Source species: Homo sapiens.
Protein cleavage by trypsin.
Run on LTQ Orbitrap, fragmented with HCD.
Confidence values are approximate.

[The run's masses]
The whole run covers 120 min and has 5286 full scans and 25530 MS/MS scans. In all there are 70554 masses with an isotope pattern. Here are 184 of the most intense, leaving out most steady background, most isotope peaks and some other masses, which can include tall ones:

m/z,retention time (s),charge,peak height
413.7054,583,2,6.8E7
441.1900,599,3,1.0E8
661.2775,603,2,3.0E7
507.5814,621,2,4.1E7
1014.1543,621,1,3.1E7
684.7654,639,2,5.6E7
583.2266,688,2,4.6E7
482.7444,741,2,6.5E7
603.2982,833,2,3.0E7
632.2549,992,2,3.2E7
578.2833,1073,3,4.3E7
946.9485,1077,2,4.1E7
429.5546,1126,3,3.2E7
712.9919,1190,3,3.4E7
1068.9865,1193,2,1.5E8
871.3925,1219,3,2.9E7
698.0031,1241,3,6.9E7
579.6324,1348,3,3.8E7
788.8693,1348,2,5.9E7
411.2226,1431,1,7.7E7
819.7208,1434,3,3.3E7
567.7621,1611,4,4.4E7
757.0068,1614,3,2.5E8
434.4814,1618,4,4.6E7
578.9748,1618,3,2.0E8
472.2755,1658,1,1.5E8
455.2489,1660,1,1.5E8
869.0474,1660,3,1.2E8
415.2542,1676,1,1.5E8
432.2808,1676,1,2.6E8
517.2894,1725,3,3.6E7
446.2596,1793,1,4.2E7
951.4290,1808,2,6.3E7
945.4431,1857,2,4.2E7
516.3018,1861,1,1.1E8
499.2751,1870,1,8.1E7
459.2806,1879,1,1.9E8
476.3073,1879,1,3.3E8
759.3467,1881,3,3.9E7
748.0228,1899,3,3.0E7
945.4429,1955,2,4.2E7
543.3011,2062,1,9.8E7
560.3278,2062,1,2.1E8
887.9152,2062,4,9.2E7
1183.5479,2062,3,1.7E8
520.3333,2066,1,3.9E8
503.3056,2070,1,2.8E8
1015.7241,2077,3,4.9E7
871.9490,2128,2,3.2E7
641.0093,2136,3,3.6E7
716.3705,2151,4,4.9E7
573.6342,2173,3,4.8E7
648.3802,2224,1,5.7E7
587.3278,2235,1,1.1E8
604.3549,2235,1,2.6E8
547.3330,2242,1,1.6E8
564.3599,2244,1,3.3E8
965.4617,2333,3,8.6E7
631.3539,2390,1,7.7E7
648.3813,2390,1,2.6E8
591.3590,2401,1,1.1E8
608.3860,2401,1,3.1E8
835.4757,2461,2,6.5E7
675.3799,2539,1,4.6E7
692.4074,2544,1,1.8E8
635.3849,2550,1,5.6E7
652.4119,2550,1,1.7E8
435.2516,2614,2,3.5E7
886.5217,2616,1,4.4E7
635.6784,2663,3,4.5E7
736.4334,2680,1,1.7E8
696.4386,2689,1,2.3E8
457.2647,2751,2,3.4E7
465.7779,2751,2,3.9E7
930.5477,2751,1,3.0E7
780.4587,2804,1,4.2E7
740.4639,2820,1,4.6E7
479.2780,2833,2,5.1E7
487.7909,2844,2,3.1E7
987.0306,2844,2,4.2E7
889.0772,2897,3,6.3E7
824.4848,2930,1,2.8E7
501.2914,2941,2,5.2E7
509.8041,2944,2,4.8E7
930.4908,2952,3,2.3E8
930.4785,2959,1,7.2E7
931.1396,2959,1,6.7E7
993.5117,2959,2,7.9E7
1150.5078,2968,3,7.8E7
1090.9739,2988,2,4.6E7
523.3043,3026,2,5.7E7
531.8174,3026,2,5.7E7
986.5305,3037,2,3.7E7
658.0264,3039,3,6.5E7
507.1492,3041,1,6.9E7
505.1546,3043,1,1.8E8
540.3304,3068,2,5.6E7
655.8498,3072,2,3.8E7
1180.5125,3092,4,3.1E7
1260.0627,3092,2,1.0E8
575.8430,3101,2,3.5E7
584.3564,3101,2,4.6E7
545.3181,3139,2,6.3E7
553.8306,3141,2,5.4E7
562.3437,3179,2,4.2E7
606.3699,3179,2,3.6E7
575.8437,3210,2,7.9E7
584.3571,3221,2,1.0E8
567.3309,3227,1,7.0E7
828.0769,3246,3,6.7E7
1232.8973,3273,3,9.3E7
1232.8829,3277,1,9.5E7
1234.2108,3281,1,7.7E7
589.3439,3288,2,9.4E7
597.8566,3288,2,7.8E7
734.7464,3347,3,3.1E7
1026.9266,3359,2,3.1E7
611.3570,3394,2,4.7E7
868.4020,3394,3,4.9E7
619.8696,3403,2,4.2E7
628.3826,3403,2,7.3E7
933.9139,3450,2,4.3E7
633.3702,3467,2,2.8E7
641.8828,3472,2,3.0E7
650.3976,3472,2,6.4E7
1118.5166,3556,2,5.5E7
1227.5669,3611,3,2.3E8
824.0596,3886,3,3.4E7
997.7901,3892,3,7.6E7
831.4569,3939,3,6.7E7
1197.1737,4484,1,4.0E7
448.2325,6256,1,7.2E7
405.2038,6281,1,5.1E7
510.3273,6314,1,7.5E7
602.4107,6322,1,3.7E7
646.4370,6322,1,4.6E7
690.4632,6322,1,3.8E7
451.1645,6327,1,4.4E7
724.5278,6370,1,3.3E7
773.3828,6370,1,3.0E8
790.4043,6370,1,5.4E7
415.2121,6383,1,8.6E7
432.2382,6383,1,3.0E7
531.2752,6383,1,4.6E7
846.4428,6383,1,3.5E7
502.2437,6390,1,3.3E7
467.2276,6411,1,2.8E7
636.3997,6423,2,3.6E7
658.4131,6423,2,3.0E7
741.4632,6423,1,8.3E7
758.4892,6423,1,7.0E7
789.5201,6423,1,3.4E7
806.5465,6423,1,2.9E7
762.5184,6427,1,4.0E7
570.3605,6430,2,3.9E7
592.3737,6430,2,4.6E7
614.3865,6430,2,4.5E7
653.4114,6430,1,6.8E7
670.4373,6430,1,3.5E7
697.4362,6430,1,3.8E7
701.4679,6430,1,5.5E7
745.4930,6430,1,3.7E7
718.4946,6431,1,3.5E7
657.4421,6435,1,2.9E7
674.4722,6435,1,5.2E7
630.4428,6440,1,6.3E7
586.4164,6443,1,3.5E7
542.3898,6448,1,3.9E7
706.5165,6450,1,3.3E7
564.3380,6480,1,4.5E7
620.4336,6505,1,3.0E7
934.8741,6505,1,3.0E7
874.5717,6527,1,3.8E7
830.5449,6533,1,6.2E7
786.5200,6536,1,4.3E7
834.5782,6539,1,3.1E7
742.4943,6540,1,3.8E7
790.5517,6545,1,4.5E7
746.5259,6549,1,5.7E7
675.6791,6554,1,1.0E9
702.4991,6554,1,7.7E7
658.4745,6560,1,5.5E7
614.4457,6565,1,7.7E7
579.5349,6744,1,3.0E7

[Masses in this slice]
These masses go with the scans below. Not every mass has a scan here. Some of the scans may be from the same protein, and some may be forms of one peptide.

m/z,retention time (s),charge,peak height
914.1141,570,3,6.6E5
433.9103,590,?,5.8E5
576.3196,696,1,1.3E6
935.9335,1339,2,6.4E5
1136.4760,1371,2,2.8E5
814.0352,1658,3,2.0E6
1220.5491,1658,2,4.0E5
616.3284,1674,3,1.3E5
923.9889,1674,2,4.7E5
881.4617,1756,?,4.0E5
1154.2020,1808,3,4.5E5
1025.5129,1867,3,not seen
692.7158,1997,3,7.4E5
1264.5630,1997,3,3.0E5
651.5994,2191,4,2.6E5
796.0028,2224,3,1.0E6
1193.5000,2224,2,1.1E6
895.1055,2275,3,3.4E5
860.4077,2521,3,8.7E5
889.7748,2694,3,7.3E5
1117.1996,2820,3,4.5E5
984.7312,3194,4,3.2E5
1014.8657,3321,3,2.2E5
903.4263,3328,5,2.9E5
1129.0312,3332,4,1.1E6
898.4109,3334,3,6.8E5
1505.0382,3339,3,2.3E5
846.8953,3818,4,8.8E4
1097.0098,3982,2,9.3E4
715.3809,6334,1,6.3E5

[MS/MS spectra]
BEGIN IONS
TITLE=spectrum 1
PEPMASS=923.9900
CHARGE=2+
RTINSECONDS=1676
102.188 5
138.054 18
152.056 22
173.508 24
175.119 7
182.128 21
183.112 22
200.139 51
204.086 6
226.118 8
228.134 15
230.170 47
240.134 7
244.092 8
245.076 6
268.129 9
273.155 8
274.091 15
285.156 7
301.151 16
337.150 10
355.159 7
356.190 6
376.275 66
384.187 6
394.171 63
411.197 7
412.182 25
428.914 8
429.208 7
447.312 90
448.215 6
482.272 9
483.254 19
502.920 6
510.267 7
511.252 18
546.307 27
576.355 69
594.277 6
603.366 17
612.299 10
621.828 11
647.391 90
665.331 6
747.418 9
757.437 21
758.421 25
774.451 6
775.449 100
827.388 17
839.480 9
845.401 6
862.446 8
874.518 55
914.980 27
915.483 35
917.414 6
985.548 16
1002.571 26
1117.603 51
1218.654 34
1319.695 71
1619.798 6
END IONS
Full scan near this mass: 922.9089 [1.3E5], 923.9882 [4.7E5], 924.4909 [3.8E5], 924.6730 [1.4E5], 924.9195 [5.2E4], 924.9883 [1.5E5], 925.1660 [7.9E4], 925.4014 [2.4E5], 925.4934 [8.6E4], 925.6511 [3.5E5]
Suggested sequence: QVGSGVTTDQVQAEAK[TMT6plex] (99%)
Protein: Immunoglobulin heavy constant mu (IGHM, P01871) (or a close relative)
Peak identities:
200.139 → a2
228.134 → b2
230.170 → tag ion
244.092 → DQ internal
268.129 → b3-NH3
285.156 → b3
301.151 → VGSG internal
355.159 → b4-NH3
356.190 → QVQ internal
376.275 → y1
411.197 → b5-H2O
412.182 → b5-NH3
429.208 → b5
447.312 → y2
510.267 → b6-H2O
511.252 → b6-NH3
576.355 → y3
612.299 → b7-NH3
647.391 → y4
757.437 → y5-H2O
758.421 → y5-NH3
775.449 → y5
827.388 → b9-H2O
845.401 → b9
874.518 → y6
914.980 → parent-H2O++
915.483 → parent-H2O++ M+1
985.548 → y7-NH3
1002.571 → y7
1117.603 → y8
1218.654 → y9
1319.695 → y10

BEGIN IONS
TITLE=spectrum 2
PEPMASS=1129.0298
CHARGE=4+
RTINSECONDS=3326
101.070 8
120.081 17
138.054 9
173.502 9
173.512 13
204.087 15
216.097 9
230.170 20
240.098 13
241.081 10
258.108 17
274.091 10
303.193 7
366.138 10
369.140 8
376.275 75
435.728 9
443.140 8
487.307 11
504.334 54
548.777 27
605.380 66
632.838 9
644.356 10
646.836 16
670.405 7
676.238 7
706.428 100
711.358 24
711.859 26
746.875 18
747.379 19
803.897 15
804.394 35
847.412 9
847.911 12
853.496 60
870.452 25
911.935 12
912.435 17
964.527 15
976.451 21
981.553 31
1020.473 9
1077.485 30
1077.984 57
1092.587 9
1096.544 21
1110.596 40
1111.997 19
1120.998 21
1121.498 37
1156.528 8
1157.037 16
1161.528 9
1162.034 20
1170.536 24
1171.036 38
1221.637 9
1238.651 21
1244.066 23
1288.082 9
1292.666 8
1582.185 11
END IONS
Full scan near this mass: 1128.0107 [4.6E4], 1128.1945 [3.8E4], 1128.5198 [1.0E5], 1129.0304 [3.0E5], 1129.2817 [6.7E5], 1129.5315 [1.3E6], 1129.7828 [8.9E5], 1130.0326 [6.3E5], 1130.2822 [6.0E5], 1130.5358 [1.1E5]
Suggested sequence: [TMT6plex]-EREPEPEPVEANSEESDSVFSENTEDLQEQFTTQK[TMT6plex] (99%)
Protein: Transport and Golgi organization protein 1 homolog (MIA3, Q5JRA6)
Peak identities:
101.070 → Imm-Q
120.081 → Imm-F
216.097 → NT internal
230.170 → tag ion
240.098 → QE-H2O internal
258.108 → QE internal
303.193 → y3++
376.275 → y1
435.728 → b5++
487.307 → y2-NH3
504.334 → y2
548.777 → b7++
605.380 → y3
644.356 → b3
646.836 → b9++
706.428 → y4
711.358 → b10++
711.859 → b10++ M+1
746.875 → b11++
747.379 → b11++ M+1
803.897 → b12++
847.412 → b13++
847.911 → b13++ M+1
853.496 → y5
870.452 → b5
911.935 → b14++
912.435 → b14++ M+1
964.527 → y6-NH3
976.451 → b15++
981.553 → y6
1077.485 → b17++
1077.984 → b17++ M+1
1092.587 → y7-H2O
1096.544 → b7
1110.596 → y7
1111.997 → b18-H2O++
1120.998 → b18++
1121.498 → b18++ M+1
1161.528 → b19-H2O++
1162.034 → b19-H2O++ M+1
1170.536 → b19++
1171.036 → b19++ M+1
1221.637 → y8-NH3
1238.651 → y8
1244.066 → b20++
1292.666 → b9

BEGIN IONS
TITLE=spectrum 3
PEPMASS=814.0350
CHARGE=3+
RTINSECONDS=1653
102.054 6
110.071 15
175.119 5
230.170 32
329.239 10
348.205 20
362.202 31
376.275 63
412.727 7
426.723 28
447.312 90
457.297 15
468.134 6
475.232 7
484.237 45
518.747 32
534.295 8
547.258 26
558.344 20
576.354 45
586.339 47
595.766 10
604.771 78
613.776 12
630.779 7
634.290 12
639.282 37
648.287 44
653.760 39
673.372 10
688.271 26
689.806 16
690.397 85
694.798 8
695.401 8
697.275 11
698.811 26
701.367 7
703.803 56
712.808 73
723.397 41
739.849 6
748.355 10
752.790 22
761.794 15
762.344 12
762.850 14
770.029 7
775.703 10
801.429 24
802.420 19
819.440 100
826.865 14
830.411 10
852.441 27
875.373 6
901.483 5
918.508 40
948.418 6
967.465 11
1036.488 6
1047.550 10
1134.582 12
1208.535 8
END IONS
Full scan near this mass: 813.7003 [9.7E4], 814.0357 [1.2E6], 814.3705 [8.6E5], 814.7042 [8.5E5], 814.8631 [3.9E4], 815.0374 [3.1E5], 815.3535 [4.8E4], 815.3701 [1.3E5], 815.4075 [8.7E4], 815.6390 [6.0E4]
Suggested sequence: [TMT6plex]-VQEHEDS[Phospho]GDSEVENEAK[TMT6plex] (99%)
Protein: U3 small nucleolar RNA-associated protein 18 homolog (UTP18, Q9Y5J1)
Peak identities:
102.054 → Imm-E
110.071 → Imm-H
230.170 → tag ion
329.239 → b1
362.202 → b4++
376.275 → y1
426.723 → b5++
447.312 → y2
457.297 → b2
475.232 → b6-H2O++
484.237 → b6++
518.747 → b7-H3PO4++
547.258 → b8-H3PO4++
558.344 → a3
576.354 → y3
586.339 → b3
604.771 → b9-H3PO4++
648.287 → b10-H3PO4++
653.760 → b9++
673.372 → y4-NH3
688.271 → b10-H2O++
690.397 → y4
695.401 → a4
697.275 → b10++
712.808 → b11-H3PO4++
723.397 → b4
752.790 → b11-H2O++
761.794 → b11++
762.344 → b12-H3PO4++
762.850 → b12-H3PO4++ M+1
801.429 → y5-H2O
802.420 → y5-NH3
819.440 → y5
826.865 → b13-H3PO4++
852.441 → b5
901.483 → y6-NH3
918.508 → y6
967.465 → b6
1036.488 → b7-H3PO4
1047.550 → y7
1134.582 → y8
1208.535 → b9-H3PO4

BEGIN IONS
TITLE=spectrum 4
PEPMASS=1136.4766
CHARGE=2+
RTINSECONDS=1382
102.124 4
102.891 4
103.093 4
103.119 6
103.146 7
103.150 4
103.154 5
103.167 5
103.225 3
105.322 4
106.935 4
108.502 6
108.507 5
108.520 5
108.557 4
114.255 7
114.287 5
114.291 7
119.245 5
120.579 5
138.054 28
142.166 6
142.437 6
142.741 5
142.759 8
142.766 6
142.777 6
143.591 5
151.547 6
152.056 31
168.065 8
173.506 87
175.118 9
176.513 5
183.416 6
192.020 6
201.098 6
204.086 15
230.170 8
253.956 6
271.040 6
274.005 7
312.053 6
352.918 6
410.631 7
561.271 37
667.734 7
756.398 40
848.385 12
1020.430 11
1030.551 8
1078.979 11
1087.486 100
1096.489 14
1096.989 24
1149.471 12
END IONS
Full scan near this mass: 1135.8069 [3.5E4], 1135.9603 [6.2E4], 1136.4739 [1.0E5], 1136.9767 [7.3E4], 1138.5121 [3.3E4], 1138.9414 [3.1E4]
Suggested sequence: [TMT6plex]-ESDSAEGDEAES[Phospho]PEQQVR (90%)
Protein: DENN domain-containing protein 1A (DENND1A, Q8TEH3)
Peak identities:
175.118 → y1
230.170 → tag ion
561.271 → b3
756.398 → y6
848.385 → b6
1020.430 → b8
1087.486 → parent-H3PO4++
1149.471 → b9

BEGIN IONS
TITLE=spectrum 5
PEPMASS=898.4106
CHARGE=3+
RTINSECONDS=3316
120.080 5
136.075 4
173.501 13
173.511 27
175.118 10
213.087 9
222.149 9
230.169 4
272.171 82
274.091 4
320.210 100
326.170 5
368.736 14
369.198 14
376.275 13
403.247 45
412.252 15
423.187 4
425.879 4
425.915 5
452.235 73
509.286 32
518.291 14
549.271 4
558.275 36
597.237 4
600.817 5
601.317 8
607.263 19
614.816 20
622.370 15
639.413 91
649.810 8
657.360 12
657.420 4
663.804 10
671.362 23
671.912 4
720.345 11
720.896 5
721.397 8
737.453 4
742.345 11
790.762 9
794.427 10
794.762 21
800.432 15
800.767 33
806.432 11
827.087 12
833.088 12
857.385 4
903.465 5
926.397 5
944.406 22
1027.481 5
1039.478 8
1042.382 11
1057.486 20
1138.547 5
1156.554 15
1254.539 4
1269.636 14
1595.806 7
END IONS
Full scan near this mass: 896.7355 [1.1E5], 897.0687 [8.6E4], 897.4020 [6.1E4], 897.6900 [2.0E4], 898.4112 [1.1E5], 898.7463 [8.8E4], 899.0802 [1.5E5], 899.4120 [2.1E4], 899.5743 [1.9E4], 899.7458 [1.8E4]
Suggested sequence: [TMT6plex]-GRLT[Phospho]PS[Phospho]PDIIVLSDNEASS[Phospho]PR (95%); [TMT6plex]-GRLT[Phospho]PS[Phospho]PDIIVLSDNEAS[Phospho]SPR (5%)
Protein: Transcriptional repressor p66-beta (GATAD2B, Q8WXI9)
Peak identities for the first candidate:
175.118 → y1
213.087 → PD internal
222.149 → b2++
230.169 → tag ion
272.171 → y2
320.210 → b4-H3PO4++
326.170 → PDI internal
368.736 → b5-H3PO4++
369.198 → b4++
452.235 → b6-H3PO4++
558.275 → b8-H3PO4++
597.237 → y5
607.263 → b8++
614.816 → b9-H3PO4++
639.413 → b4-H3PO4
663.804 → b9++
671.362 → b10-H3PO4++
720.345 → b10++
720.896 → b11-H3PO4++
721.397 → b11-H3PO4++ M+1
742.345 → y7-H3PO4
903.465 → b6-H3PO4
944.406 → y9-H3PO4
1042.382 → y9
1057.486 → y10-H3PO4
1156.554 → y11-H3PO4
1254.539 → y11
1269.636 → y12-H3PO4

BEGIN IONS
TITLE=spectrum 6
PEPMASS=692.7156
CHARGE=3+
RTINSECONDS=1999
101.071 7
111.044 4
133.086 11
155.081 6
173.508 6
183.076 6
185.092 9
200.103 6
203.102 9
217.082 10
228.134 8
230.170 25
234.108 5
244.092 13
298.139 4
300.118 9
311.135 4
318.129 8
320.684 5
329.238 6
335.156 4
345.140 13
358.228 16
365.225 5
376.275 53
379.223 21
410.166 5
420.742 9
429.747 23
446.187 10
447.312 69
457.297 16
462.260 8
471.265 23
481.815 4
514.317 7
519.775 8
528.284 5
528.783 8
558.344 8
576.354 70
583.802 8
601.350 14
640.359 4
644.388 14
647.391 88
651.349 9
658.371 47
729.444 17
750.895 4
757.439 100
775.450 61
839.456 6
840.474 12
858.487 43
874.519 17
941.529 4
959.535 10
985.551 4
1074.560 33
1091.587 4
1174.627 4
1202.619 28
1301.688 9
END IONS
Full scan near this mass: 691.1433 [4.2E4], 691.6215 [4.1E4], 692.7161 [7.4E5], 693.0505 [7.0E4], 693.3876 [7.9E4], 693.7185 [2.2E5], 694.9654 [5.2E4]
Relative to scan 1, this peptide measures about 229.16 Da heavier. Recurring here: scan 1's y1, y2, y3, y4, y5 and y6. Shifted by that mass: scan 1's b2 to 457.297, b3 to 514.317, b5 to 658.371, b9 to 1074.560.
Suggested sequence: [TMT6plex]-QVGSGVTTDQVQAEAK[TMT6plex] (99%)
Protein: Immunoglobulin heavy constant mu (IGHM, P01871) (or a close relative)
Peak identities:
101.071 → Imm-Q
185.092 → TT-H2O internal
200.103 → QA internal
203.102 → TT internal
217.082 → TD internal
228.134 → QV internal
230.170 → tag ion
244.092 → DQ internal
300.118 → TTD-H2O internal
318.129 → TTD internal
345.140 → TDQ internal
358.228 → b1
376.275 → y1
379.223 → y5-H2O++
446.187 → TTDQ internal
447.312 → y2
457.297 → b2
514.317 → b3
558.344 → y3-H2O
576.354 → y3
601.350 → b4
640.359 → b5-H2O
647.391 → y4
651.349 → y10-H2O++
658.371 → b5
729.444 → a6
757.439 → b6
775.450 → y5
840.474 → b7-H2O
858.487 → b7
874.519 → y6
941.529 → b8-H2O
959.535 → b8
985.551 → y7-NH3
1074.560 → b9
1174.627 → a10
1202.619 → b10
1301.688 → b11

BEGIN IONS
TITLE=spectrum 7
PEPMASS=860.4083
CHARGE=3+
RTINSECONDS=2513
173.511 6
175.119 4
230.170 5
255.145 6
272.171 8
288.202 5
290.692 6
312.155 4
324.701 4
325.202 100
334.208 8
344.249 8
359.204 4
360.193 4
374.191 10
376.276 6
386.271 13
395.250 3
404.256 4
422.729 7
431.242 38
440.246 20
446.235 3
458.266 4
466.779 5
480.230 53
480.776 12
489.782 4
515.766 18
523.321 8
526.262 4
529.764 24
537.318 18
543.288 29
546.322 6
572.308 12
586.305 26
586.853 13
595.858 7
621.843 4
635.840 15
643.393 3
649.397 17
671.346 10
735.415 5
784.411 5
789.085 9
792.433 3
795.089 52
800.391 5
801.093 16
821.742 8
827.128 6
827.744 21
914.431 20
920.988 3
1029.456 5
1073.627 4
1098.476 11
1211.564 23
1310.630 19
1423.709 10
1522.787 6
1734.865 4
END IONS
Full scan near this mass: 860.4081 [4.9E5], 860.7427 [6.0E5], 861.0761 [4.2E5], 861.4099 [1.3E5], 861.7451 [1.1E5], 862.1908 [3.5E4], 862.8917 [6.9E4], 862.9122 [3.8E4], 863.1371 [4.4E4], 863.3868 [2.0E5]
Suggested sequence: [TMT6plex]-RPPS[Phospho]PDVIVLS[Phospho]DNEQPSSPR (99%)
Protein: Transcriptional repressor p66-alpha (GATAD2A, Q86YP4)
Peak identities:
175.119 → y1
230.170 → tag ion
255.145 → y2-NH3
272.171 → y2
290.692 → b3++
312.155 → PDV internal
325.202 → b4-H3PO4++
359.204 → y3
374.191 → b4++
386.271 → b1
431.242 → b6-H3PO4++
446.235 → y4
480.230 → b6++
480.776 → b7-H3PO4++
526.262 → y5-NH3
529.764 → b7++
537.318 → b8-H3PO4++
543.288 → y5
586.305 → b8++
586.853 → b9-H3PO4++
635.840 → b9++
643.393 → b10-H3PO4++
649.397 → b4-H3PO4
671.346 → y6
784.411 → b12-H3PO4++
800.391 → y7
827.744 → parent-H3PO4+++
914.431 → y8
1029.456 → y9
1073.627 → b8-H3PO4
1098.476 → y10-H3PO4
1211.564 → y11-H3PO4
1310.630 → y12-H3PO4
1423.709 → y13-H3PO4
1522.787 → y14-H3PO4
1734.865 → y16-H3PO4

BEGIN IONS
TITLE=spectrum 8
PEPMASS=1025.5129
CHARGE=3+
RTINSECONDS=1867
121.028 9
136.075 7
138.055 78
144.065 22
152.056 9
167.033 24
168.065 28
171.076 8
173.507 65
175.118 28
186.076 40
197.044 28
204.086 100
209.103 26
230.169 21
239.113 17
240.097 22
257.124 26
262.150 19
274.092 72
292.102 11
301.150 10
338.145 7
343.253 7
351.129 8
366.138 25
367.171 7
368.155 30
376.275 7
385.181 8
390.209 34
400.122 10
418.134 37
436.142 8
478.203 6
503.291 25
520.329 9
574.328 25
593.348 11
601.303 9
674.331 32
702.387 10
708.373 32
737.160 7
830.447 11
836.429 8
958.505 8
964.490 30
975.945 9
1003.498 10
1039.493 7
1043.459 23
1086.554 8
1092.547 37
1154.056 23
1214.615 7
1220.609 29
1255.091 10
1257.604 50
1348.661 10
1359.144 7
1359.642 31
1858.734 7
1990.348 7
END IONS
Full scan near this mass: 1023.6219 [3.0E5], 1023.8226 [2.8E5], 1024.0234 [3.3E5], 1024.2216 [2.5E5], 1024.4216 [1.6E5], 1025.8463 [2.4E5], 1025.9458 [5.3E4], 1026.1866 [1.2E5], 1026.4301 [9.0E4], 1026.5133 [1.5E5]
Suggested sequence: [TMT6plex]-LSYDQQQQQQQQQQQQQQALQSR (99%)
Protein: Retinoic acid-induced protein 1 (RAI1, Q7Z5J4)
Peak identities:
136.075 → Imm-Y
175.118 → y1
230.169 → tag ion
262.150 → y2
343.253 → b1
385.181 → QQQ internal
390.209 → y3
503.291 → y4
574.328 → y5
593.348 → b3
702.387 → y6
708.373 → b4
830.447 → y7
836.429 → b5
958.505 → y8
964.490 → b6
1086.554 → y9
1092.547 → b7
1214.615 → y10
1220.609 → b8
1348.661 → b9

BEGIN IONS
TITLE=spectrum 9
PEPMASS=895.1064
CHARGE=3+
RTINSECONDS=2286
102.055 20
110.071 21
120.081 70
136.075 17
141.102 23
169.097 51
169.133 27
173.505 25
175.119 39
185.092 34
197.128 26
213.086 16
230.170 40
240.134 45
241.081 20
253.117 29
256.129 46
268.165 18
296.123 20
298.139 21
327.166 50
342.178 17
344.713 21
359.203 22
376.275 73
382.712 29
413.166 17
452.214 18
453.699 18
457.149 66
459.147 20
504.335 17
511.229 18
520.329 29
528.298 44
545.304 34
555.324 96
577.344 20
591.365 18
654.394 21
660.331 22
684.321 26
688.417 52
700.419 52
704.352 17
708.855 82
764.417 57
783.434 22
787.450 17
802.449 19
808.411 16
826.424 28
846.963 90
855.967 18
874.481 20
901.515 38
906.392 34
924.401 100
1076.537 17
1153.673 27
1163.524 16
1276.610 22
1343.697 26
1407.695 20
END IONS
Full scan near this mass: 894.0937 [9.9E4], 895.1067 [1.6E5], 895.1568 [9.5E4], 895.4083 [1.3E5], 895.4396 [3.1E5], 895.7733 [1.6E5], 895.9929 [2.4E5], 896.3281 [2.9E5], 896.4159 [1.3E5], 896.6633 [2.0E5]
Suggested sequence: [TMT6plex]-AASS[Phospho]PSNPAALPVASDSSPM[Oxidation]GSK[TMT6plex] (70%); [TMT6plex]-AAS[Phospho]SPSNPAALPVASDSSPM[Oxidation]GSK[TMT6plex] (15%)
Protein: Retinoic acid-induced protein 1 (RAI1, Q7Z5J4)
Peak identities for the first candidate:
230.170 → tag ion
240.134 → PAA internal
268.165 → PVA internal
376.275 → y1
382.712 → y5++
520.329 → y3
528.298 → b4-H3PO4
700.419 → y5-CH4SO
704.352 → y12++
764.417 → y5
787.450 → y6-CH4SO
826.424 → b7-H3PO4
874.481 → y7-CH4SO
906.392 → b7-H2O
924.401 → b7
1076.537 → y9-CH4SO
1163.524 → b10
1276.610 → b11
1343.697 → y12-CH4SO
1407.695 → y12

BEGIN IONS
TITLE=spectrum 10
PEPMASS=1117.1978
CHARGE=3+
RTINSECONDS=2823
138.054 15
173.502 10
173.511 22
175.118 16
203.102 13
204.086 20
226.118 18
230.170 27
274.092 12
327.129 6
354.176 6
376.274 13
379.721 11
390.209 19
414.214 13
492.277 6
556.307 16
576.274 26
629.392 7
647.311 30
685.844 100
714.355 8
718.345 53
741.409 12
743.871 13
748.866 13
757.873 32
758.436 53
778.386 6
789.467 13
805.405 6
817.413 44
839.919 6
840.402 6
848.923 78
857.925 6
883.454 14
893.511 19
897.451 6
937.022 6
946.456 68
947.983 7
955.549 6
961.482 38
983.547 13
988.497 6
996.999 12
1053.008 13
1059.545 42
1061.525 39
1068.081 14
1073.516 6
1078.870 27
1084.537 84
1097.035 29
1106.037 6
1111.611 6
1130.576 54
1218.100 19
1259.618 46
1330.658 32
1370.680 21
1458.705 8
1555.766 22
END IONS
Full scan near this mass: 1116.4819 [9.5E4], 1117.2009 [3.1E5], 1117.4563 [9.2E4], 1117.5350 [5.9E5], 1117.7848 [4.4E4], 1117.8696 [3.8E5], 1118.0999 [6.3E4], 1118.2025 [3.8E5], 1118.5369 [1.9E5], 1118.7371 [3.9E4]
Suggested sequence: [TMT6plex]-RVSGEPQQSGDGS[Phospho]LSPQAEAIEVAAGESAGR (55%); [TMT6plex]-RVSGEPQQSGDGSLS[Phospho]PQAEAIEVAAGESAGR (45%)
Protein: Chloride intracellular channel protein 6 (CLIC6, Q96NY7)
Peak identities for the first candidate:
175.118 → y1
226.118 → PQ internal
230.170 → tag ion
354.176 → PQQ internal
379.721 → b5++
390.209 → y4
492.277 → b7++
556.307 → b8++
576.274 → y6
629.392 → b4
647.311 → y7
685.844 → b11++
714.355 → b12++
718.345 → y8
741.409 → b5-NH3
748.866 → b13-H3PO4++
758.436 → b5
778.386 → y16++
805.405 → b14-H3PO4++
817.413 → y9
848.923 → b15-H3PO4++
897.451 → b16-H3PO4++
946.456 → y10
955.549 → a7
961.482 → b17-H3PO4++
983.547 → b7
996.999 → b18-H3PO4++
1059.545 → y11
1061.525 → b19-H3PO4++
1084.537 → parent-H3PO4+++
1097.035 → b20-H3PO4++
1111.611 → b8
1130.576 → y12
1218.100 → b22-H3PO4++
1259.618 → y13
1330.658 → y14
1370.680 → b11
1458.705 → y15
1555.766 → y16

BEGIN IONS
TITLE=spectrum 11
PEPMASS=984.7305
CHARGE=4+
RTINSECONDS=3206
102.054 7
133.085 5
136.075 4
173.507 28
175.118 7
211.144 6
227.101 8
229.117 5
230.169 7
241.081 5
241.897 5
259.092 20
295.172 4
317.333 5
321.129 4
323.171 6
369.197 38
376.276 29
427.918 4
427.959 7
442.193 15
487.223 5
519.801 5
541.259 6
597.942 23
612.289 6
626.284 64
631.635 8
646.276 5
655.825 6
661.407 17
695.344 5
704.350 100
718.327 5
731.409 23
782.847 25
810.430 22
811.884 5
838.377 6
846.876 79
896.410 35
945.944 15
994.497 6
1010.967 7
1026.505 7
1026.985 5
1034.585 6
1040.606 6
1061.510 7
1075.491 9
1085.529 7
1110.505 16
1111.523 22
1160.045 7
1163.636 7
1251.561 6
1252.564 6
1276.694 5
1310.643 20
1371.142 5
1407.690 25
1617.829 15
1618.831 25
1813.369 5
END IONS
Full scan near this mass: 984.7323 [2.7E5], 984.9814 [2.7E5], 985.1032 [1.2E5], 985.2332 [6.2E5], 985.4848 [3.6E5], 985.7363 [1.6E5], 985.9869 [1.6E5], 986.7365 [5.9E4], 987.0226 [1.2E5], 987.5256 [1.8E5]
Suggested sequence: [TMT6plex]-ERPES[Phospho]PM[Oxidation]VPSEQVVEEAVPLPPQALTTSQDGHR (90%)
Protein: FK506-binding protein 15 (FKBP15, Q5T1M5)
Peak identities:
102.054 → Imm-E
175.118 → y1
211.144 → PL internal
227.101 → PE internal
229.117 → VE internal
230.169 → tag ion
241.081 → EE-H2O internal
259.092 → EE internal
323.171 → PPQ internal
369.197 → y3
442.193 → PSEQ internal
541.259 → PSEQV internal
612.289 → y5
626.284 → b8++
655.825 → y12++
695.344 → y13-H2O++
704.350 → y13++
718.327 → b10++
782.847 → b11++
810.430 → b5-H3PO4
846.876 → b12++
896.410 → b13++
945.944 → b14++
1061.510 → b17-H3PO4++
1085.529 → y10
1110.505 → b17++
1160.045 → b18++
1251.561 → b8
1252.564 → b8 M+1
1310.643 → y12
1407.690 → y13
1617.829 → y15
1618.831 → y15 M+1

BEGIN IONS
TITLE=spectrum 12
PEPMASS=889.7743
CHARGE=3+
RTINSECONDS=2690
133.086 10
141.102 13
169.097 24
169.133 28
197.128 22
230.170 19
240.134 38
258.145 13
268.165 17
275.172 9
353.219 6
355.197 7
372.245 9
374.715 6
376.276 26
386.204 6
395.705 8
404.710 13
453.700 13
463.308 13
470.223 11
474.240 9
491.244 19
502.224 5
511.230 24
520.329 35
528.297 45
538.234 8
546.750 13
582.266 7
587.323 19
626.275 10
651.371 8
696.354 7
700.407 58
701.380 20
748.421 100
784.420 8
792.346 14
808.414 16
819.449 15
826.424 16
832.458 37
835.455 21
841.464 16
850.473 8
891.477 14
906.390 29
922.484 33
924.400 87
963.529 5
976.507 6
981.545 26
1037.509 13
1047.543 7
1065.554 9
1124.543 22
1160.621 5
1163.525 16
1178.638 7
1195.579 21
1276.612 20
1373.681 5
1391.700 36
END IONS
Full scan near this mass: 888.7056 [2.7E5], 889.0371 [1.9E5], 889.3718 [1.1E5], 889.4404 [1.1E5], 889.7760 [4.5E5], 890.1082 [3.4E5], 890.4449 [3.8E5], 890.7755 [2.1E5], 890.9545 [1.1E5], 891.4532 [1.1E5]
Suggested sequence: [TMT6plex]-AASS[Phospho]PSNPAALPVASDSSPMGSK[TMT6plex] (75%); [TMT6plex]-AAS[Phospho]SPSNPAALPVASDSSPMGSK[TMT6plex] (20%)
Protein: Retinoic acid-induced protein 1 (RAI1, Q7Z5J4)
Peak identities for the first candidate:
141.102 → PA-CO internal
169.097 → PA internal
169.133 → PV-CO internal
197.128 → PV internal
230.170 → tag ion
240.134 → PAA internal
258.145 → VAS internal
268.165 → PVA internal
353.219 → PAAL internal
355.197 → PVAS internal
372.245 → b2
374.715 → y5++
376.276 → y1
463.308 → y2
470.223 → PVASD internal
520.329 → y3
528.297 → b4-H3PO4
626.275 → b4
651.371 → y4
696.354 → y12++
748.421 → y5
792.346 → b6-H2O
826.424 → b7-H3PO4
835.455 → y6
906.390 → b7-H2O
922.484 → y7
924.400 → b7
1037.509 → y8
1065.554 → b10-H3PO4
1124.543 → y9
1163.525 → b10
1178.638 → b11-H3PO4
1195.579 → y10
1276.612 → b11
1391.700 → y12

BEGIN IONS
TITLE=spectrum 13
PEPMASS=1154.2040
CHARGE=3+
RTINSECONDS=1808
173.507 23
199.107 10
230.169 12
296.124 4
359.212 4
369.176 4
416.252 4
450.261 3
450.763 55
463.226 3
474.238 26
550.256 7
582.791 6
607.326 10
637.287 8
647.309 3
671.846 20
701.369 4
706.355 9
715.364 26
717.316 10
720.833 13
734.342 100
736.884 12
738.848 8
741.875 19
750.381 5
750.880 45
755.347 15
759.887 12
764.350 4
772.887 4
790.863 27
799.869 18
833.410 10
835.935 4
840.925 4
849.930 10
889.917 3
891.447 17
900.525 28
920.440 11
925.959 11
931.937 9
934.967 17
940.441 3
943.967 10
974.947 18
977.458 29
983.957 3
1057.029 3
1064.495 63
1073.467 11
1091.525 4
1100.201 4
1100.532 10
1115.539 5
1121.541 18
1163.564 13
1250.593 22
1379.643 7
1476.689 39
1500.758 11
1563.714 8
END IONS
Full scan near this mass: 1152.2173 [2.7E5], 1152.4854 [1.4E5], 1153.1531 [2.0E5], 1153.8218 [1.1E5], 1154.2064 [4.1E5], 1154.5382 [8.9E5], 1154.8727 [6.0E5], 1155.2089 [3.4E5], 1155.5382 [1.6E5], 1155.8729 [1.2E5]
Suggested sequence: [TMT6plex]-EDK[TMT6plex]S[Phospho]PSEESAPTTSPESVSGSVPSSGSSGR (98%)
Protein: UV excision repair protein RAD23 homolog A (RAD23A, P54725)
Peak identities:
199.107 → PT internal
230.169 → tag ion
359.212 → b1
416.252 → b3++
450.763 → b4-H3PO4++
463.226 → y5
474.238 → b2
550.256 → y6
582.791 → b6-H2O++
607.326 → b7-H3PO4++
637.287 → y7
647.309 → b7-H2O++
671.846 → b8-H3PO4++
715.364 → b9-H3PO4++
717.316 → y8-NH3
720.833 → b8++
734.342 → y8
738.848 → y16++
750.880 → b10-H3PO4++
755.347 → b9-H2O++
764.350 → b9++
790.863 → b10-H2O++
799.869 → b10++
833.410 → y9
849.930 → b12-H3PO4++
889.917 → b12-H2O++
900.525 → b4-H3PO4
920.440 → y10
931.937 → y20++
940.441 → b13-H2O++
943.967 → b14-H3PO4++
977.458 → y11
983.957 → b14-H2O++
1064.495 → y12
1100.532 → b17-H3PO4++
1121.541 → parent-H3PO4+++
1163.564 → y13
1250.593 → y14
1379.643 → y15
1476.689 → y16
1500.758 → b10-H3PO4
1563.714 → y17

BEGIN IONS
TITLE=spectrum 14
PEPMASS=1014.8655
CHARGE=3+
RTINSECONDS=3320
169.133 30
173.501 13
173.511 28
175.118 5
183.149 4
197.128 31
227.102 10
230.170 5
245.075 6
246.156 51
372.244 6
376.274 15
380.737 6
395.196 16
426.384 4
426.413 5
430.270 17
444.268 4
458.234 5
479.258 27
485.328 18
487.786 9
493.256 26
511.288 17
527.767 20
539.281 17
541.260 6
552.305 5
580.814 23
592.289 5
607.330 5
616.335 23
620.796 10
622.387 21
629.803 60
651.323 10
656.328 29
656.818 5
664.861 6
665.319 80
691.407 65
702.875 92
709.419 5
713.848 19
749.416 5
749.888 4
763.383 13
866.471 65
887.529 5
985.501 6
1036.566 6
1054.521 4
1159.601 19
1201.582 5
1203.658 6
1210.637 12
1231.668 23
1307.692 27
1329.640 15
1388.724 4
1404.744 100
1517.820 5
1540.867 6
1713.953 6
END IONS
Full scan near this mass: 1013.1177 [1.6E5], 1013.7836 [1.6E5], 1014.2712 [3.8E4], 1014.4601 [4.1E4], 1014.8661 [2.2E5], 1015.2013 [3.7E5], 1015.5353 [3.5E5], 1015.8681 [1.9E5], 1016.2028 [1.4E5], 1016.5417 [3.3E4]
Suggested sequence: [TMT6plex]-AALHS[Phospho]PVSEGAPVIPPSSGLPLPTPDAR (99%)
Protein: Sphingosine kinase 2 (SPHK2, Q9NRA0)
Peak identities:
169.133 → PV-CO internal
175.118 → y1
197.128 → PV internal
230.170 → tag ion
246.156 → y2
372.244 → b2
395.196 → b5++
444.268 → b7-H3PO4++
458.234 → y4
485.328 → b3
487.786 → b8-H3PO4++
493.256 → b7++
527.767 → b8-H2O++
539.281 → PPSSGL internal
541.260 → PVSEGA internal
552.305 → b9-H3PO4++
580.814 → b10-H3PO4++
592.289 → b9-H2O++
616.335 → b11-H3PO4++
620.796 → b10-H2O++
622.387 → b4
629.803 → b10++
656.328 → y6
664.861 → b12-H3PO4++
665.319 → b11++
691.407 → b5-H3PO4
702.875 → y14++
713.848 → b12++
763.383 → b13++
866.471 → y8
887.529 → b7-H3PO4
985.501 → b7
1036.566 → y10
1054.521 → b8-H2O
1201.582 → b9
1210.637 → y12
1231.668 → b11-H3PO4
1307.692 → y13
1329.640 → b11
1404.744 → y14
1517.820 → y15
1540.867 → b14-H3PO4
1713.953 → y17

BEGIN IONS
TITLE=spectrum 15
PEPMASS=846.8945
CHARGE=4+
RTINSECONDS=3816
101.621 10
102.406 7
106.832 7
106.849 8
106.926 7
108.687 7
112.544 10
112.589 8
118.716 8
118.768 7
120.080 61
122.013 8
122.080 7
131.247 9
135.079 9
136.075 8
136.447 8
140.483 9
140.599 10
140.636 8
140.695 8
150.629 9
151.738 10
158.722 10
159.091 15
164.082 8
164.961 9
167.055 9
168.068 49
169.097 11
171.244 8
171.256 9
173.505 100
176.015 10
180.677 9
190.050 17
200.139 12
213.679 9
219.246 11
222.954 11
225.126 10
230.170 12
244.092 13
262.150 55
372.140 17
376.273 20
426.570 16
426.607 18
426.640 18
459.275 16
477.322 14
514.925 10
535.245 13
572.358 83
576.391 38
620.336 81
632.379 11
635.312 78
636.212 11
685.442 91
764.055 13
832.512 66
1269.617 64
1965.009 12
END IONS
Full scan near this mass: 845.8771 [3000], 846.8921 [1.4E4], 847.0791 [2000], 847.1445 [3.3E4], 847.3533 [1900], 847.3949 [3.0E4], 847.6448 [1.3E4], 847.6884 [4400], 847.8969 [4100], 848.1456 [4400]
Suggested sequence: [TMT6plex]-ASALLFSS[Phospho]DEEDQWNIPASQTHLASDSR (60%); [TMT6plex]-ASALLFS[Phospho]SDEEDQWNIPASQTHLASDSR (30%)
Protein: WASH complex subunit 2C (WASHC2C, Q9Y4E1) (or a close relative)
Peak identities for the first candidate:
120.080 → Imm-F
159.091 → Imm-W
169.097 → PA internal
230.170 → tag ion
244.092 → DQ internal
262.150 → y2
459.275 → b3
535.245 → y5
572.358 → b4
635.312 → y12++
685.442 → b5
832.512 → b6
1269.617 → y12

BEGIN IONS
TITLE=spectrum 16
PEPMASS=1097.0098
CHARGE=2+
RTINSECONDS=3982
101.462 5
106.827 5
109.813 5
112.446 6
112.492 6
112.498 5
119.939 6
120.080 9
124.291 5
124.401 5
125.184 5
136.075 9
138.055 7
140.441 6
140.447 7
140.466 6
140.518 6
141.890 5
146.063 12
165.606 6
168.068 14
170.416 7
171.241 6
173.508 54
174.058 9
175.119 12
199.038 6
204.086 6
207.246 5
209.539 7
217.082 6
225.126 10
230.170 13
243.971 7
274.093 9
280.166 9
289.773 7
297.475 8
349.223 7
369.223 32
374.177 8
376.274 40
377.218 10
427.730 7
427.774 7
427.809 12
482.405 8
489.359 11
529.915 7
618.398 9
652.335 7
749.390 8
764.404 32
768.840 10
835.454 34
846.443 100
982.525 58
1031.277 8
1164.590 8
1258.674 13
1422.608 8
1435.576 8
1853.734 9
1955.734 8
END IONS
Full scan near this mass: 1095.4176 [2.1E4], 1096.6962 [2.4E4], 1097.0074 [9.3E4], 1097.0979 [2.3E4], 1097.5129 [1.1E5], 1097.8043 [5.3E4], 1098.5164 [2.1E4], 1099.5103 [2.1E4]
Suggested sequence: [Acetyl]-MDPLS[Phospho]PPLC[Carbamidomethyl]TLPPGPEPPR (90%)
Protein: Protein PAXX (PAXX, Q9BUH6)
Peak identities:
146.063 → a1
174.058 → b1
175.119 → y1
369.223 → y3
652.335 → y6
749.390 → y7
764.404 → y14++
846.443 → y8

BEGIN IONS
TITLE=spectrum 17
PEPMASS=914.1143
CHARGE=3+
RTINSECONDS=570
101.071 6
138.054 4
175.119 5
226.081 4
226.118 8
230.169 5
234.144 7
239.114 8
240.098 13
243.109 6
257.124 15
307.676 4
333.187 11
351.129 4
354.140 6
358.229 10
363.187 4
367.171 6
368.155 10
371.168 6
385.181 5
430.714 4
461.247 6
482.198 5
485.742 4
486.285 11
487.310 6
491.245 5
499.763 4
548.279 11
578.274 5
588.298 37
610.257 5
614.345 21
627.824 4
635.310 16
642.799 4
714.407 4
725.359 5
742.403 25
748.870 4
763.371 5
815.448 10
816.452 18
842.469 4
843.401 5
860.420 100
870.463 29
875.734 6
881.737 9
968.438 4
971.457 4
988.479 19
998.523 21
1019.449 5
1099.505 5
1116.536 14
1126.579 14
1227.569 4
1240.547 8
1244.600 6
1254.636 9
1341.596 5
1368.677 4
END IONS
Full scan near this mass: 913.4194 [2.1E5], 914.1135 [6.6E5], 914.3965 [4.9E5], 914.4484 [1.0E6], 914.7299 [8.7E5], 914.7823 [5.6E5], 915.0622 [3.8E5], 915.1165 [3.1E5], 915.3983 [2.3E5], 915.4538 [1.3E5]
Suggested sequence: [TMT6plex]-QQQQQQQQNQQQQPQSSQGTR (99%)
Protein: MYND-type zinc finger-containing chromatin reader ZMYND8 (ZMYND8, Q9ULU4)
Peak identities:
101.071 → Imm-Q
175.119 → y1
226.118 → QP internal
230.169 → tag ion
243.109 → QN internal
257.124 → QQ internal
333.187 → y3
358.229 → b1
371.168 → QQN internal
385.181 → QQQ internal
430.714 → y8++
461.247 → y4
485.742 → y9-H2O++
486.285 → b2
548.279 → y5
614.345 → b3
635.310 → y6
714.407 → a4
742.403 → b4
763.371 → y7
842.469 → a5
843.401 → y8-NH3
860.420 → y8
870.463 → b5
971.457 → y9-NH3
988.479 → y9
998.523 → b6
1099.505 → y10-NH3
1116.536 → y10
1126.579 → b7
1227.569 → y11-NH3
1244.600 → y11
1254.636 → b8
1368.677 → b9

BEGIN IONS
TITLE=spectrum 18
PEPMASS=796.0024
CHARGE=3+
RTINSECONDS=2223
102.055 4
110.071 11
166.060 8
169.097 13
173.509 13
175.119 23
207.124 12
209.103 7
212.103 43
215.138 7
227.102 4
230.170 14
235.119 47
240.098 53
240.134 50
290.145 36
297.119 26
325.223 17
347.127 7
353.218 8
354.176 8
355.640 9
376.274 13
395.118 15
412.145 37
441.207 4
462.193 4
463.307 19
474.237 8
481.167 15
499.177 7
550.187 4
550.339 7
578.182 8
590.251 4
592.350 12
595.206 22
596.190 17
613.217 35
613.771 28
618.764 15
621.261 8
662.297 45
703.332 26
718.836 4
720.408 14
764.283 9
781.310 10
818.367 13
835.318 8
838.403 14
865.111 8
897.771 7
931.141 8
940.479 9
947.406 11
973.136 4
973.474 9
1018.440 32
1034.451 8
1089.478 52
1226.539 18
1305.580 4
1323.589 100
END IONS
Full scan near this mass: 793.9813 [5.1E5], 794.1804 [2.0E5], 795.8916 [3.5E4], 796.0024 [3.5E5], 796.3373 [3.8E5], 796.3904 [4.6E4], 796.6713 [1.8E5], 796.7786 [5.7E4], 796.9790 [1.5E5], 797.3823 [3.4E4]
Suggested sequence: [Acetyl]-S[Phospho]QGDSNPAAIPHAAEDIQGDDR (99%)
Protein: Platelet-activating factor acetylhydrolase IB subunit alpha2 (PAFAH1B2, P68402)
Peak identities:
102.055 → Imm-E
110.071 → Imm-H
169.097 → PA internal
175.119 → y1
207.124 → PH-CO internal
209.103 → HA internal
212.103 → NP internal
235.119 → PH internal
240.098 → b2-H3PO4
240.134 → PAA internal
290.145 → y2
297.119 → b3-H3PO4
353.218 → PAAI internal
354.176 → NPAA internal
412.145 → b4-H3PO4
462.193 → y4
499.177 → b5-H3PO4
590.251 → y5
613.217 → b6-H3PO4
613.771 → y11++
621.261 → PHAAED internal
662.297 → y12++
703.332 → y6
718.836 → y13++
781.310 → b8-H3PO4
818.367 → y7
838.403 → y16++
947.406 → y8
1018.440 → y9
1089.478 → y10
1226.539 → y11
1305.580 → y12-H2O
1323.589 → y12

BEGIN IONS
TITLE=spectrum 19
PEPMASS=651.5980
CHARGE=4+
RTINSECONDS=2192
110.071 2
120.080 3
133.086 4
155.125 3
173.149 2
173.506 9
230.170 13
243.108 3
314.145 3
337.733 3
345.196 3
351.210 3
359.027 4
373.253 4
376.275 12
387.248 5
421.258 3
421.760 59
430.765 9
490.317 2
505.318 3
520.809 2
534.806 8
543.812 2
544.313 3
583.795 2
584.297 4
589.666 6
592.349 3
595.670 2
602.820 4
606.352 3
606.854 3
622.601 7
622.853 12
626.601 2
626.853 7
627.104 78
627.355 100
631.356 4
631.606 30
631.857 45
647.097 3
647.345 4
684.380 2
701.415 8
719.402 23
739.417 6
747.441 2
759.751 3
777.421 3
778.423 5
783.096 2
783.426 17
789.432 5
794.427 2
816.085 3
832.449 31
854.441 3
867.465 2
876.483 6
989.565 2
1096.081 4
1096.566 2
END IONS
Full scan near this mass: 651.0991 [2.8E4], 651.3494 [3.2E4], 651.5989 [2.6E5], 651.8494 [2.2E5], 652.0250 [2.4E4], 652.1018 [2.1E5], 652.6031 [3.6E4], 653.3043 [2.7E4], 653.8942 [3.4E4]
Suggested sequence: [TMT6plex]-DK[TMT6plex]AS[Phospho]PEPEK[TMT6plex]DFSEK[TMT6plex] (99%)
Protein: MYND-type zinc finger-containing chromatin reader ZMYND8 (ZMYND8, Q9ULU4)
Peak identities:
120.080 → Imm-F
230.170 → tag ion
345.196 → b1
376.275 → y1
387.248 → b3++
421.760 → b4-H3PO4++
505.318 → y2
534.806 → b6-H3PO4++
583.795 → b6++
592.349 → y3
606.352 → y6++
606.854 → y6++ M+1
627.104 → parent-H3PO4++++
627.355 → parent-H3PO4++++ M+1
647.097 → parent-H2O++++
647.345 → parent-NH3++++
719.402 → y8++
739.417 → y4
832.449 → y10++
854.441 → y5

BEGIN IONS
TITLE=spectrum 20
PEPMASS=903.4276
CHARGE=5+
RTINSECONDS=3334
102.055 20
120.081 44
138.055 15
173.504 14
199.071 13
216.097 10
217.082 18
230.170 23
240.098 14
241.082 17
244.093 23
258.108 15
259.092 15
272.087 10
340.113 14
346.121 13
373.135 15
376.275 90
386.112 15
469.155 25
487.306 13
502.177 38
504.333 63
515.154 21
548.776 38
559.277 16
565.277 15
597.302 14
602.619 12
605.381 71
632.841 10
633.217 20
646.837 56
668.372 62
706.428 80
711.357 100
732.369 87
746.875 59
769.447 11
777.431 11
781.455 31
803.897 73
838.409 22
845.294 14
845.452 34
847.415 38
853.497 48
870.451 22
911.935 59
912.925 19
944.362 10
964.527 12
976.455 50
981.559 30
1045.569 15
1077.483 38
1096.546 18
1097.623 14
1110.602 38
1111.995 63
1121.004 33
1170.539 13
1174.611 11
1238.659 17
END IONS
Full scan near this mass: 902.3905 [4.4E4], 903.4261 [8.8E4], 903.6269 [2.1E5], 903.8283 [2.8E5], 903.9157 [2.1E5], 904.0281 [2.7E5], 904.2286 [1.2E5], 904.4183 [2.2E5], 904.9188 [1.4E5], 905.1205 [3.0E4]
Same neutral mass as scan 2, at another charge and at about the same time. Shared peaks include scan 2's y1, y2, y3, y4, y5, y6, y7 and y8.
Suggested sequence: [TMT6plex]-EREPEPEPVEANSEESDSVFSENTEDLQEQFTTQK[TMT6plex] (99%)
Protein: Transport and Golgi organization protein 1 homolog (MIA3, Q5JRA6)
Peak identities:
102.055 → Imm-E
120.081 → Imm-F
199.071 → SE-H2O internal
216.097 → NT internal
217.082 → SE internal
230.170 → tag ion
240.098 → QE-H2O internal
241.082 → EE-H2O internal
244.093 → EN internal
258.108 → QE internal
259.092 → EE internal
346.121 → SEE internal
376.275 → y1
487.306 → y2-NH3
504.333 → y2
548.776 → b7++
597.302 → b8++
605.381 → y3
646.837 → b9++
706.428 → y4
711.357 → b10++
746.875 → b11++
803.897 → b12++
838.409 → b13-H2O++
847.415 → b13++
853.497 → y5
870.451 → b5
911.935 → b14++
964.527 → y6-NH3
976.455 → b15++
981.559 → y6
1077.483 → b17++
1096.546 → b7
1110.602 → y7
1111.995 → b18-H2O++
1121.004 → b18++
1170.539 → b19++
1238.659 → y8

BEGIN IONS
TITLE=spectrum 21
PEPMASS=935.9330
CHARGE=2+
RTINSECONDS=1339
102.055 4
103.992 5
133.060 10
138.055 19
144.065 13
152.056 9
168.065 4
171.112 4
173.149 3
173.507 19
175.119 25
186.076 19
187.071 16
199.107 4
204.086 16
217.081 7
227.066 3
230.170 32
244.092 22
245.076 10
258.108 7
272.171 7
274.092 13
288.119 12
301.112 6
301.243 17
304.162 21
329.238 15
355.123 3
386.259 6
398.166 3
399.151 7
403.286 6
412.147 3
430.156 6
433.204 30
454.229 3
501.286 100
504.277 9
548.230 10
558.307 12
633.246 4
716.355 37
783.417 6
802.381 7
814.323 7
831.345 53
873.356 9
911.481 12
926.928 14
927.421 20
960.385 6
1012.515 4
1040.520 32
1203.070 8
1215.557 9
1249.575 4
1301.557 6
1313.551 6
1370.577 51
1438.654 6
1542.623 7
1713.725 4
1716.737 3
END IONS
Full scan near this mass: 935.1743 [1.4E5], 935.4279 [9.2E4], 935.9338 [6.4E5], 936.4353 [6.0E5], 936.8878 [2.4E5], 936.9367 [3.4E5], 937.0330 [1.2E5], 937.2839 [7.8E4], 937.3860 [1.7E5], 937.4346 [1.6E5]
Suggested sequence: [TMT6plex]-VGDGPQQEPGEDEER (99%)
Protein: Chloride intracellular channel protein 6 (CLIC6, Q96NY7)
Peak identities:
102.055 → Imm-E
175.119 → y1
187.071 → GE internal
217.081 → ED-CO internal
227.066 → ED-H2O internal
230.170 → tag ion
245.076 → ED internal
258.108 → QE internal
301.243 → a1
304.162 → y2
329.238 → b1
386.259 → b2
398.166 → DGPQ internal
399.151 → PGED internal
433.204 → y3
501.286 → b3
548.230 → y4
558.307 → b4
783.417 → b6
814.323 → y7-NH3
831.345 → y7
911.481 → b7
926.928 → parent-H2O++
927.421 → parent-NH3++
960.385 → y8
1040.520 → b8
1313.551 → y11
1370.577 → y12
1438.654 → b12
1542.623 → y14

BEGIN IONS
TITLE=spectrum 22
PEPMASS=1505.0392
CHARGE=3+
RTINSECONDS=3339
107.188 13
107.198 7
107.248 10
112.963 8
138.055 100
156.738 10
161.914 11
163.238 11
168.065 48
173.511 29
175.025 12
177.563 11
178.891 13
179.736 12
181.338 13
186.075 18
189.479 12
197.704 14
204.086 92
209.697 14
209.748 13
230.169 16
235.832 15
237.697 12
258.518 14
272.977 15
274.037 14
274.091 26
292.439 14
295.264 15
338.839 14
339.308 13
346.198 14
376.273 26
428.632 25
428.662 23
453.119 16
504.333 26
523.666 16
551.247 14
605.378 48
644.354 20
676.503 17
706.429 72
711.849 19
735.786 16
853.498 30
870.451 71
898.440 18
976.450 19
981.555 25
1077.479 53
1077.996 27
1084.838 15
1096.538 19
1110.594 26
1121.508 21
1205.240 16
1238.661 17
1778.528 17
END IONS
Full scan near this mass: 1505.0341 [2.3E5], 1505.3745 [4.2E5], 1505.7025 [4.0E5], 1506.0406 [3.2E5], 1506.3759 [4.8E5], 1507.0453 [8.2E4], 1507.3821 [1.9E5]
The same neutral mass as scan 2, in a different charge state and at about the same time. Shared peaks include that scan's y1, y2, y3, y4, y5, y6, y7 and y8.
Suggested sequence: [TMT6plex]-EREPEPEPVEANSEESDSVFSENTEDLQEQFTTQK[TMT6plex] (90%)
Protein: Transport and Golgi organization protein 1 homolog (MIA3, Q5JRA6)
Peak identities:
230.169 → tag ion
376.273 → y1
504.333 → y2
605.378 → y3
644.354 → b3
706.429 → y4
853.498 → y5
870.451 → b5
976.450 → b15++
981.555 → y6
1077.479 → b17++
1096.538 → b7
1110.594 → y7
1238.661 → y8

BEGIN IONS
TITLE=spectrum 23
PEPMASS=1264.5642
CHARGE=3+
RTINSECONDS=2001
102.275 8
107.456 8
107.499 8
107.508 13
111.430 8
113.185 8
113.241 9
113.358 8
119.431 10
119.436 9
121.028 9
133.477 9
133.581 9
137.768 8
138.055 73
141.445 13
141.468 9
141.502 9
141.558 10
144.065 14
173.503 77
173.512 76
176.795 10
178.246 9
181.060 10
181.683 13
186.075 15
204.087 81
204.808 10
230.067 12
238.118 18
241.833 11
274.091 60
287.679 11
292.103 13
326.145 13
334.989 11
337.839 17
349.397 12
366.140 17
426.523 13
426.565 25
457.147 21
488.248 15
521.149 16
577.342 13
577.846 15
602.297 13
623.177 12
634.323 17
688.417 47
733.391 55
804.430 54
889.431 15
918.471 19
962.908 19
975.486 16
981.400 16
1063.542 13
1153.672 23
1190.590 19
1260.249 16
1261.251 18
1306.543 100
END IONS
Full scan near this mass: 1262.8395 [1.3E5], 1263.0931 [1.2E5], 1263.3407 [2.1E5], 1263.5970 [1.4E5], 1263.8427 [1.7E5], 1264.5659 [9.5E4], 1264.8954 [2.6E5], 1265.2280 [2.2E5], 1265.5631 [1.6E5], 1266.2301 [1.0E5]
Suggested sequence: [TMT6plex]-SETSVANGSQSESSVSTPSASFEPNNTC[Carbamidomethyl]ENSQSR (90%)
Protein: UBX domain-containing protein 4 (UBXN4, Q92575)
Peak identities:
326.145 → PNN internal
634.323 → b4
733.391 → b5
804.430 → b6
918.471 → b7
962.908 → y17++
975.486 → b8
981.400 → y8
1190.590 → b10
1306.543 → y11

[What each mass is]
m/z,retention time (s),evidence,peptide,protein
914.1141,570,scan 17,[TMT6plex]-QQQQQQQQNQQQQPQSSQGTR,ZMYND8
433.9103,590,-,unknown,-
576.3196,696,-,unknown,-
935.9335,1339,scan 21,[TMT6plex]-VGDGPQQEPGEDEER,CLIC6
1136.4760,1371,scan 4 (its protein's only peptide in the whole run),[TMT6plex]-ESDSAEGDEAES[Phospho]PEQQVR,DENND1A (rests on one peptide)
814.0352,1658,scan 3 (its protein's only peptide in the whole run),[TMT6plex]-VQEHEDS[Phospho]GDSEVENEAK[TMT6plex],UTP18 (rests on one peptide)
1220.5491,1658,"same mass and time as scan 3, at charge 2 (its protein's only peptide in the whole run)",[TMT6plex]-VQEHEDS[Phospho]GDSEVENEAK[TMT6plex],UTP18 (rests on one peptide)
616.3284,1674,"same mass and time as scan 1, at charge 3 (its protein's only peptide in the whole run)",QVGSGVTTDQVQAEAK[TMT6plex],IGHM (or a close relative) (rests on one peptide)
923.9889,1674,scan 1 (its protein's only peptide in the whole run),QVGSGVTTDQVQAEAK[TMT6plex],IGHM (or a close relative) (rests on one peptide)
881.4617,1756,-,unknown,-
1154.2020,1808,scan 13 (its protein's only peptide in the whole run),[TMT6plex]-EDK[TMT6plex]S[Phospho]PSEESAPTTSPESVSGSVPSSGSSGR,RAD23A (rests on one peptide)
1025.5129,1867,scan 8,[TMT6plex]-LSYDQQQQQQQQQQQQQQALQSR,RAI1
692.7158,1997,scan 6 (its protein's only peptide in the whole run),[TMT6plex]-QVGSGVTTDQVQAEAK[TMT6plex],IGHM (or a close relative) (rests on one peptide)
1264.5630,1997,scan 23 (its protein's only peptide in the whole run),[TMT6plex]-SETSVANGSQSESSVSTPSASFEPNNTC[Carbamidomethyl]ENSQSR,UBXN4 (rests on one peptide)
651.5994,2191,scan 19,[TMT6plex]-DK[TMT6plex]AS[Phospho]PEPEK[TMT6plex]DFSEK[TMT6plex],ZMYND8
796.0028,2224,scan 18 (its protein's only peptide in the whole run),[Acetyl]-S[Phospho]QGDSNPAAIPHAAEDIQGDDR,PAFAH1B2 (rests on one peptide)
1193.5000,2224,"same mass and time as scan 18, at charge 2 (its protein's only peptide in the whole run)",[Acetyl]-S[Phospho]QGDSNPAAIPHAAEDIQGDDR,PAFAH1B2 (rests on one peptide)
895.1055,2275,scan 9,[TMT6plex]-AASS[Phospho]PSNPAALPVASDSSPM[Oxidation]GSK[TMT6plex] (site uncertain),RAI1
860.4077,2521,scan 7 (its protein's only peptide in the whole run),[TMT6plex]-RPPS[Phospho]PDVIVLS[Phospho]DNEQPSSPR,GATAD2A (rests on one peptide)
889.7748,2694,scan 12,[TMT6plex]-AASS[Phospho]PSNPAALPVASDSSPMGSK[TMT6plex] (site uncertain),RAI1
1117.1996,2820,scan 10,[TMT6plex]-RVSGEPQQSGDGS[Phospho]LSPQAEAIEVAAGESAGR (site uncertain),CLIC6
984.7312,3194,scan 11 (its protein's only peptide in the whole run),[TMT6plex]-ERPES[Phospho]PM[Oxidation]VPSEQVVEEAVPLPPQALTTSQDGHR,FKBP15 (rests on one peptide)
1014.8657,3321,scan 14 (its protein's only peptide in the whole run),[TMT6plex]-AALHS[Phospho]PVSEGAPVIPPSSGLPLPTPDAR,SPHK2 (rests on one peptide)
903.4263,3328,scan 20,[TMT6plex]-EREPEPEPVEANSEESDSVFSENTEDLQEQFTTQK[TMT6plex],MIA3
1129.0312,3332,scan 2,[TMT6plex]-EREPEPEPVEANSEESDSVFSENTEDLQEQFTTQK[TMT6plex],MIA3
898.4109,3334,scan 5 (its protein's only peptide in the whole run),[TMT6plex]-GRLT[Phospho]PS[Phospho]PDIIVLSDNEASS[Phospho]PR (site uncertain),GATAD2B (rests on one peptide)
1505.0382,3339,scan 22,[TMT6plex]-EREPEPEPVEANSEESDSVFSENTEDLQEQFTTQK[TMT6plex],MIA3
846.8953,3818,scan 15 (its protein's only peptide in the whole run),[TMT6plex]-ASALLFSS[Phospho]DEEDQWNIPASQTHLASDSR (site uncertain),WASHC2C (or a close relative) (rests on one peptide)
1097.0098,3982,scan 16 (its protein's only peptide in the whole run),[Acetyl]-MDPLS[Phospho]PPLC[Carbamidomethyl]TLPPGPEPPR,PAXX (rests on one peptide)
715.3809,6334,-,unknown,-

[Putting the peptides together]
- Scans 8, 9 and 12: 2 peptides of Retinoic acid-induced protein 1 (RAI1, Q7Z5J4). These scans cover residues 274-296 and 1105-1127 of its 1906 residues.
- Scans 10 and 21: 2 peptides of Chloride intracellular channel protein 6 (CLIC6, Q96NY7). These scans cover residues 291-321 and 359-373 of its 704 residues.
- Scans 17 and 19: 2 peptides of MYND-type zinc finger-containing chromatin reader ZMYND8 (ZMYND8, Q9ULU4). These scans cover residues 665-678 and 840-860 of its 1186 residues.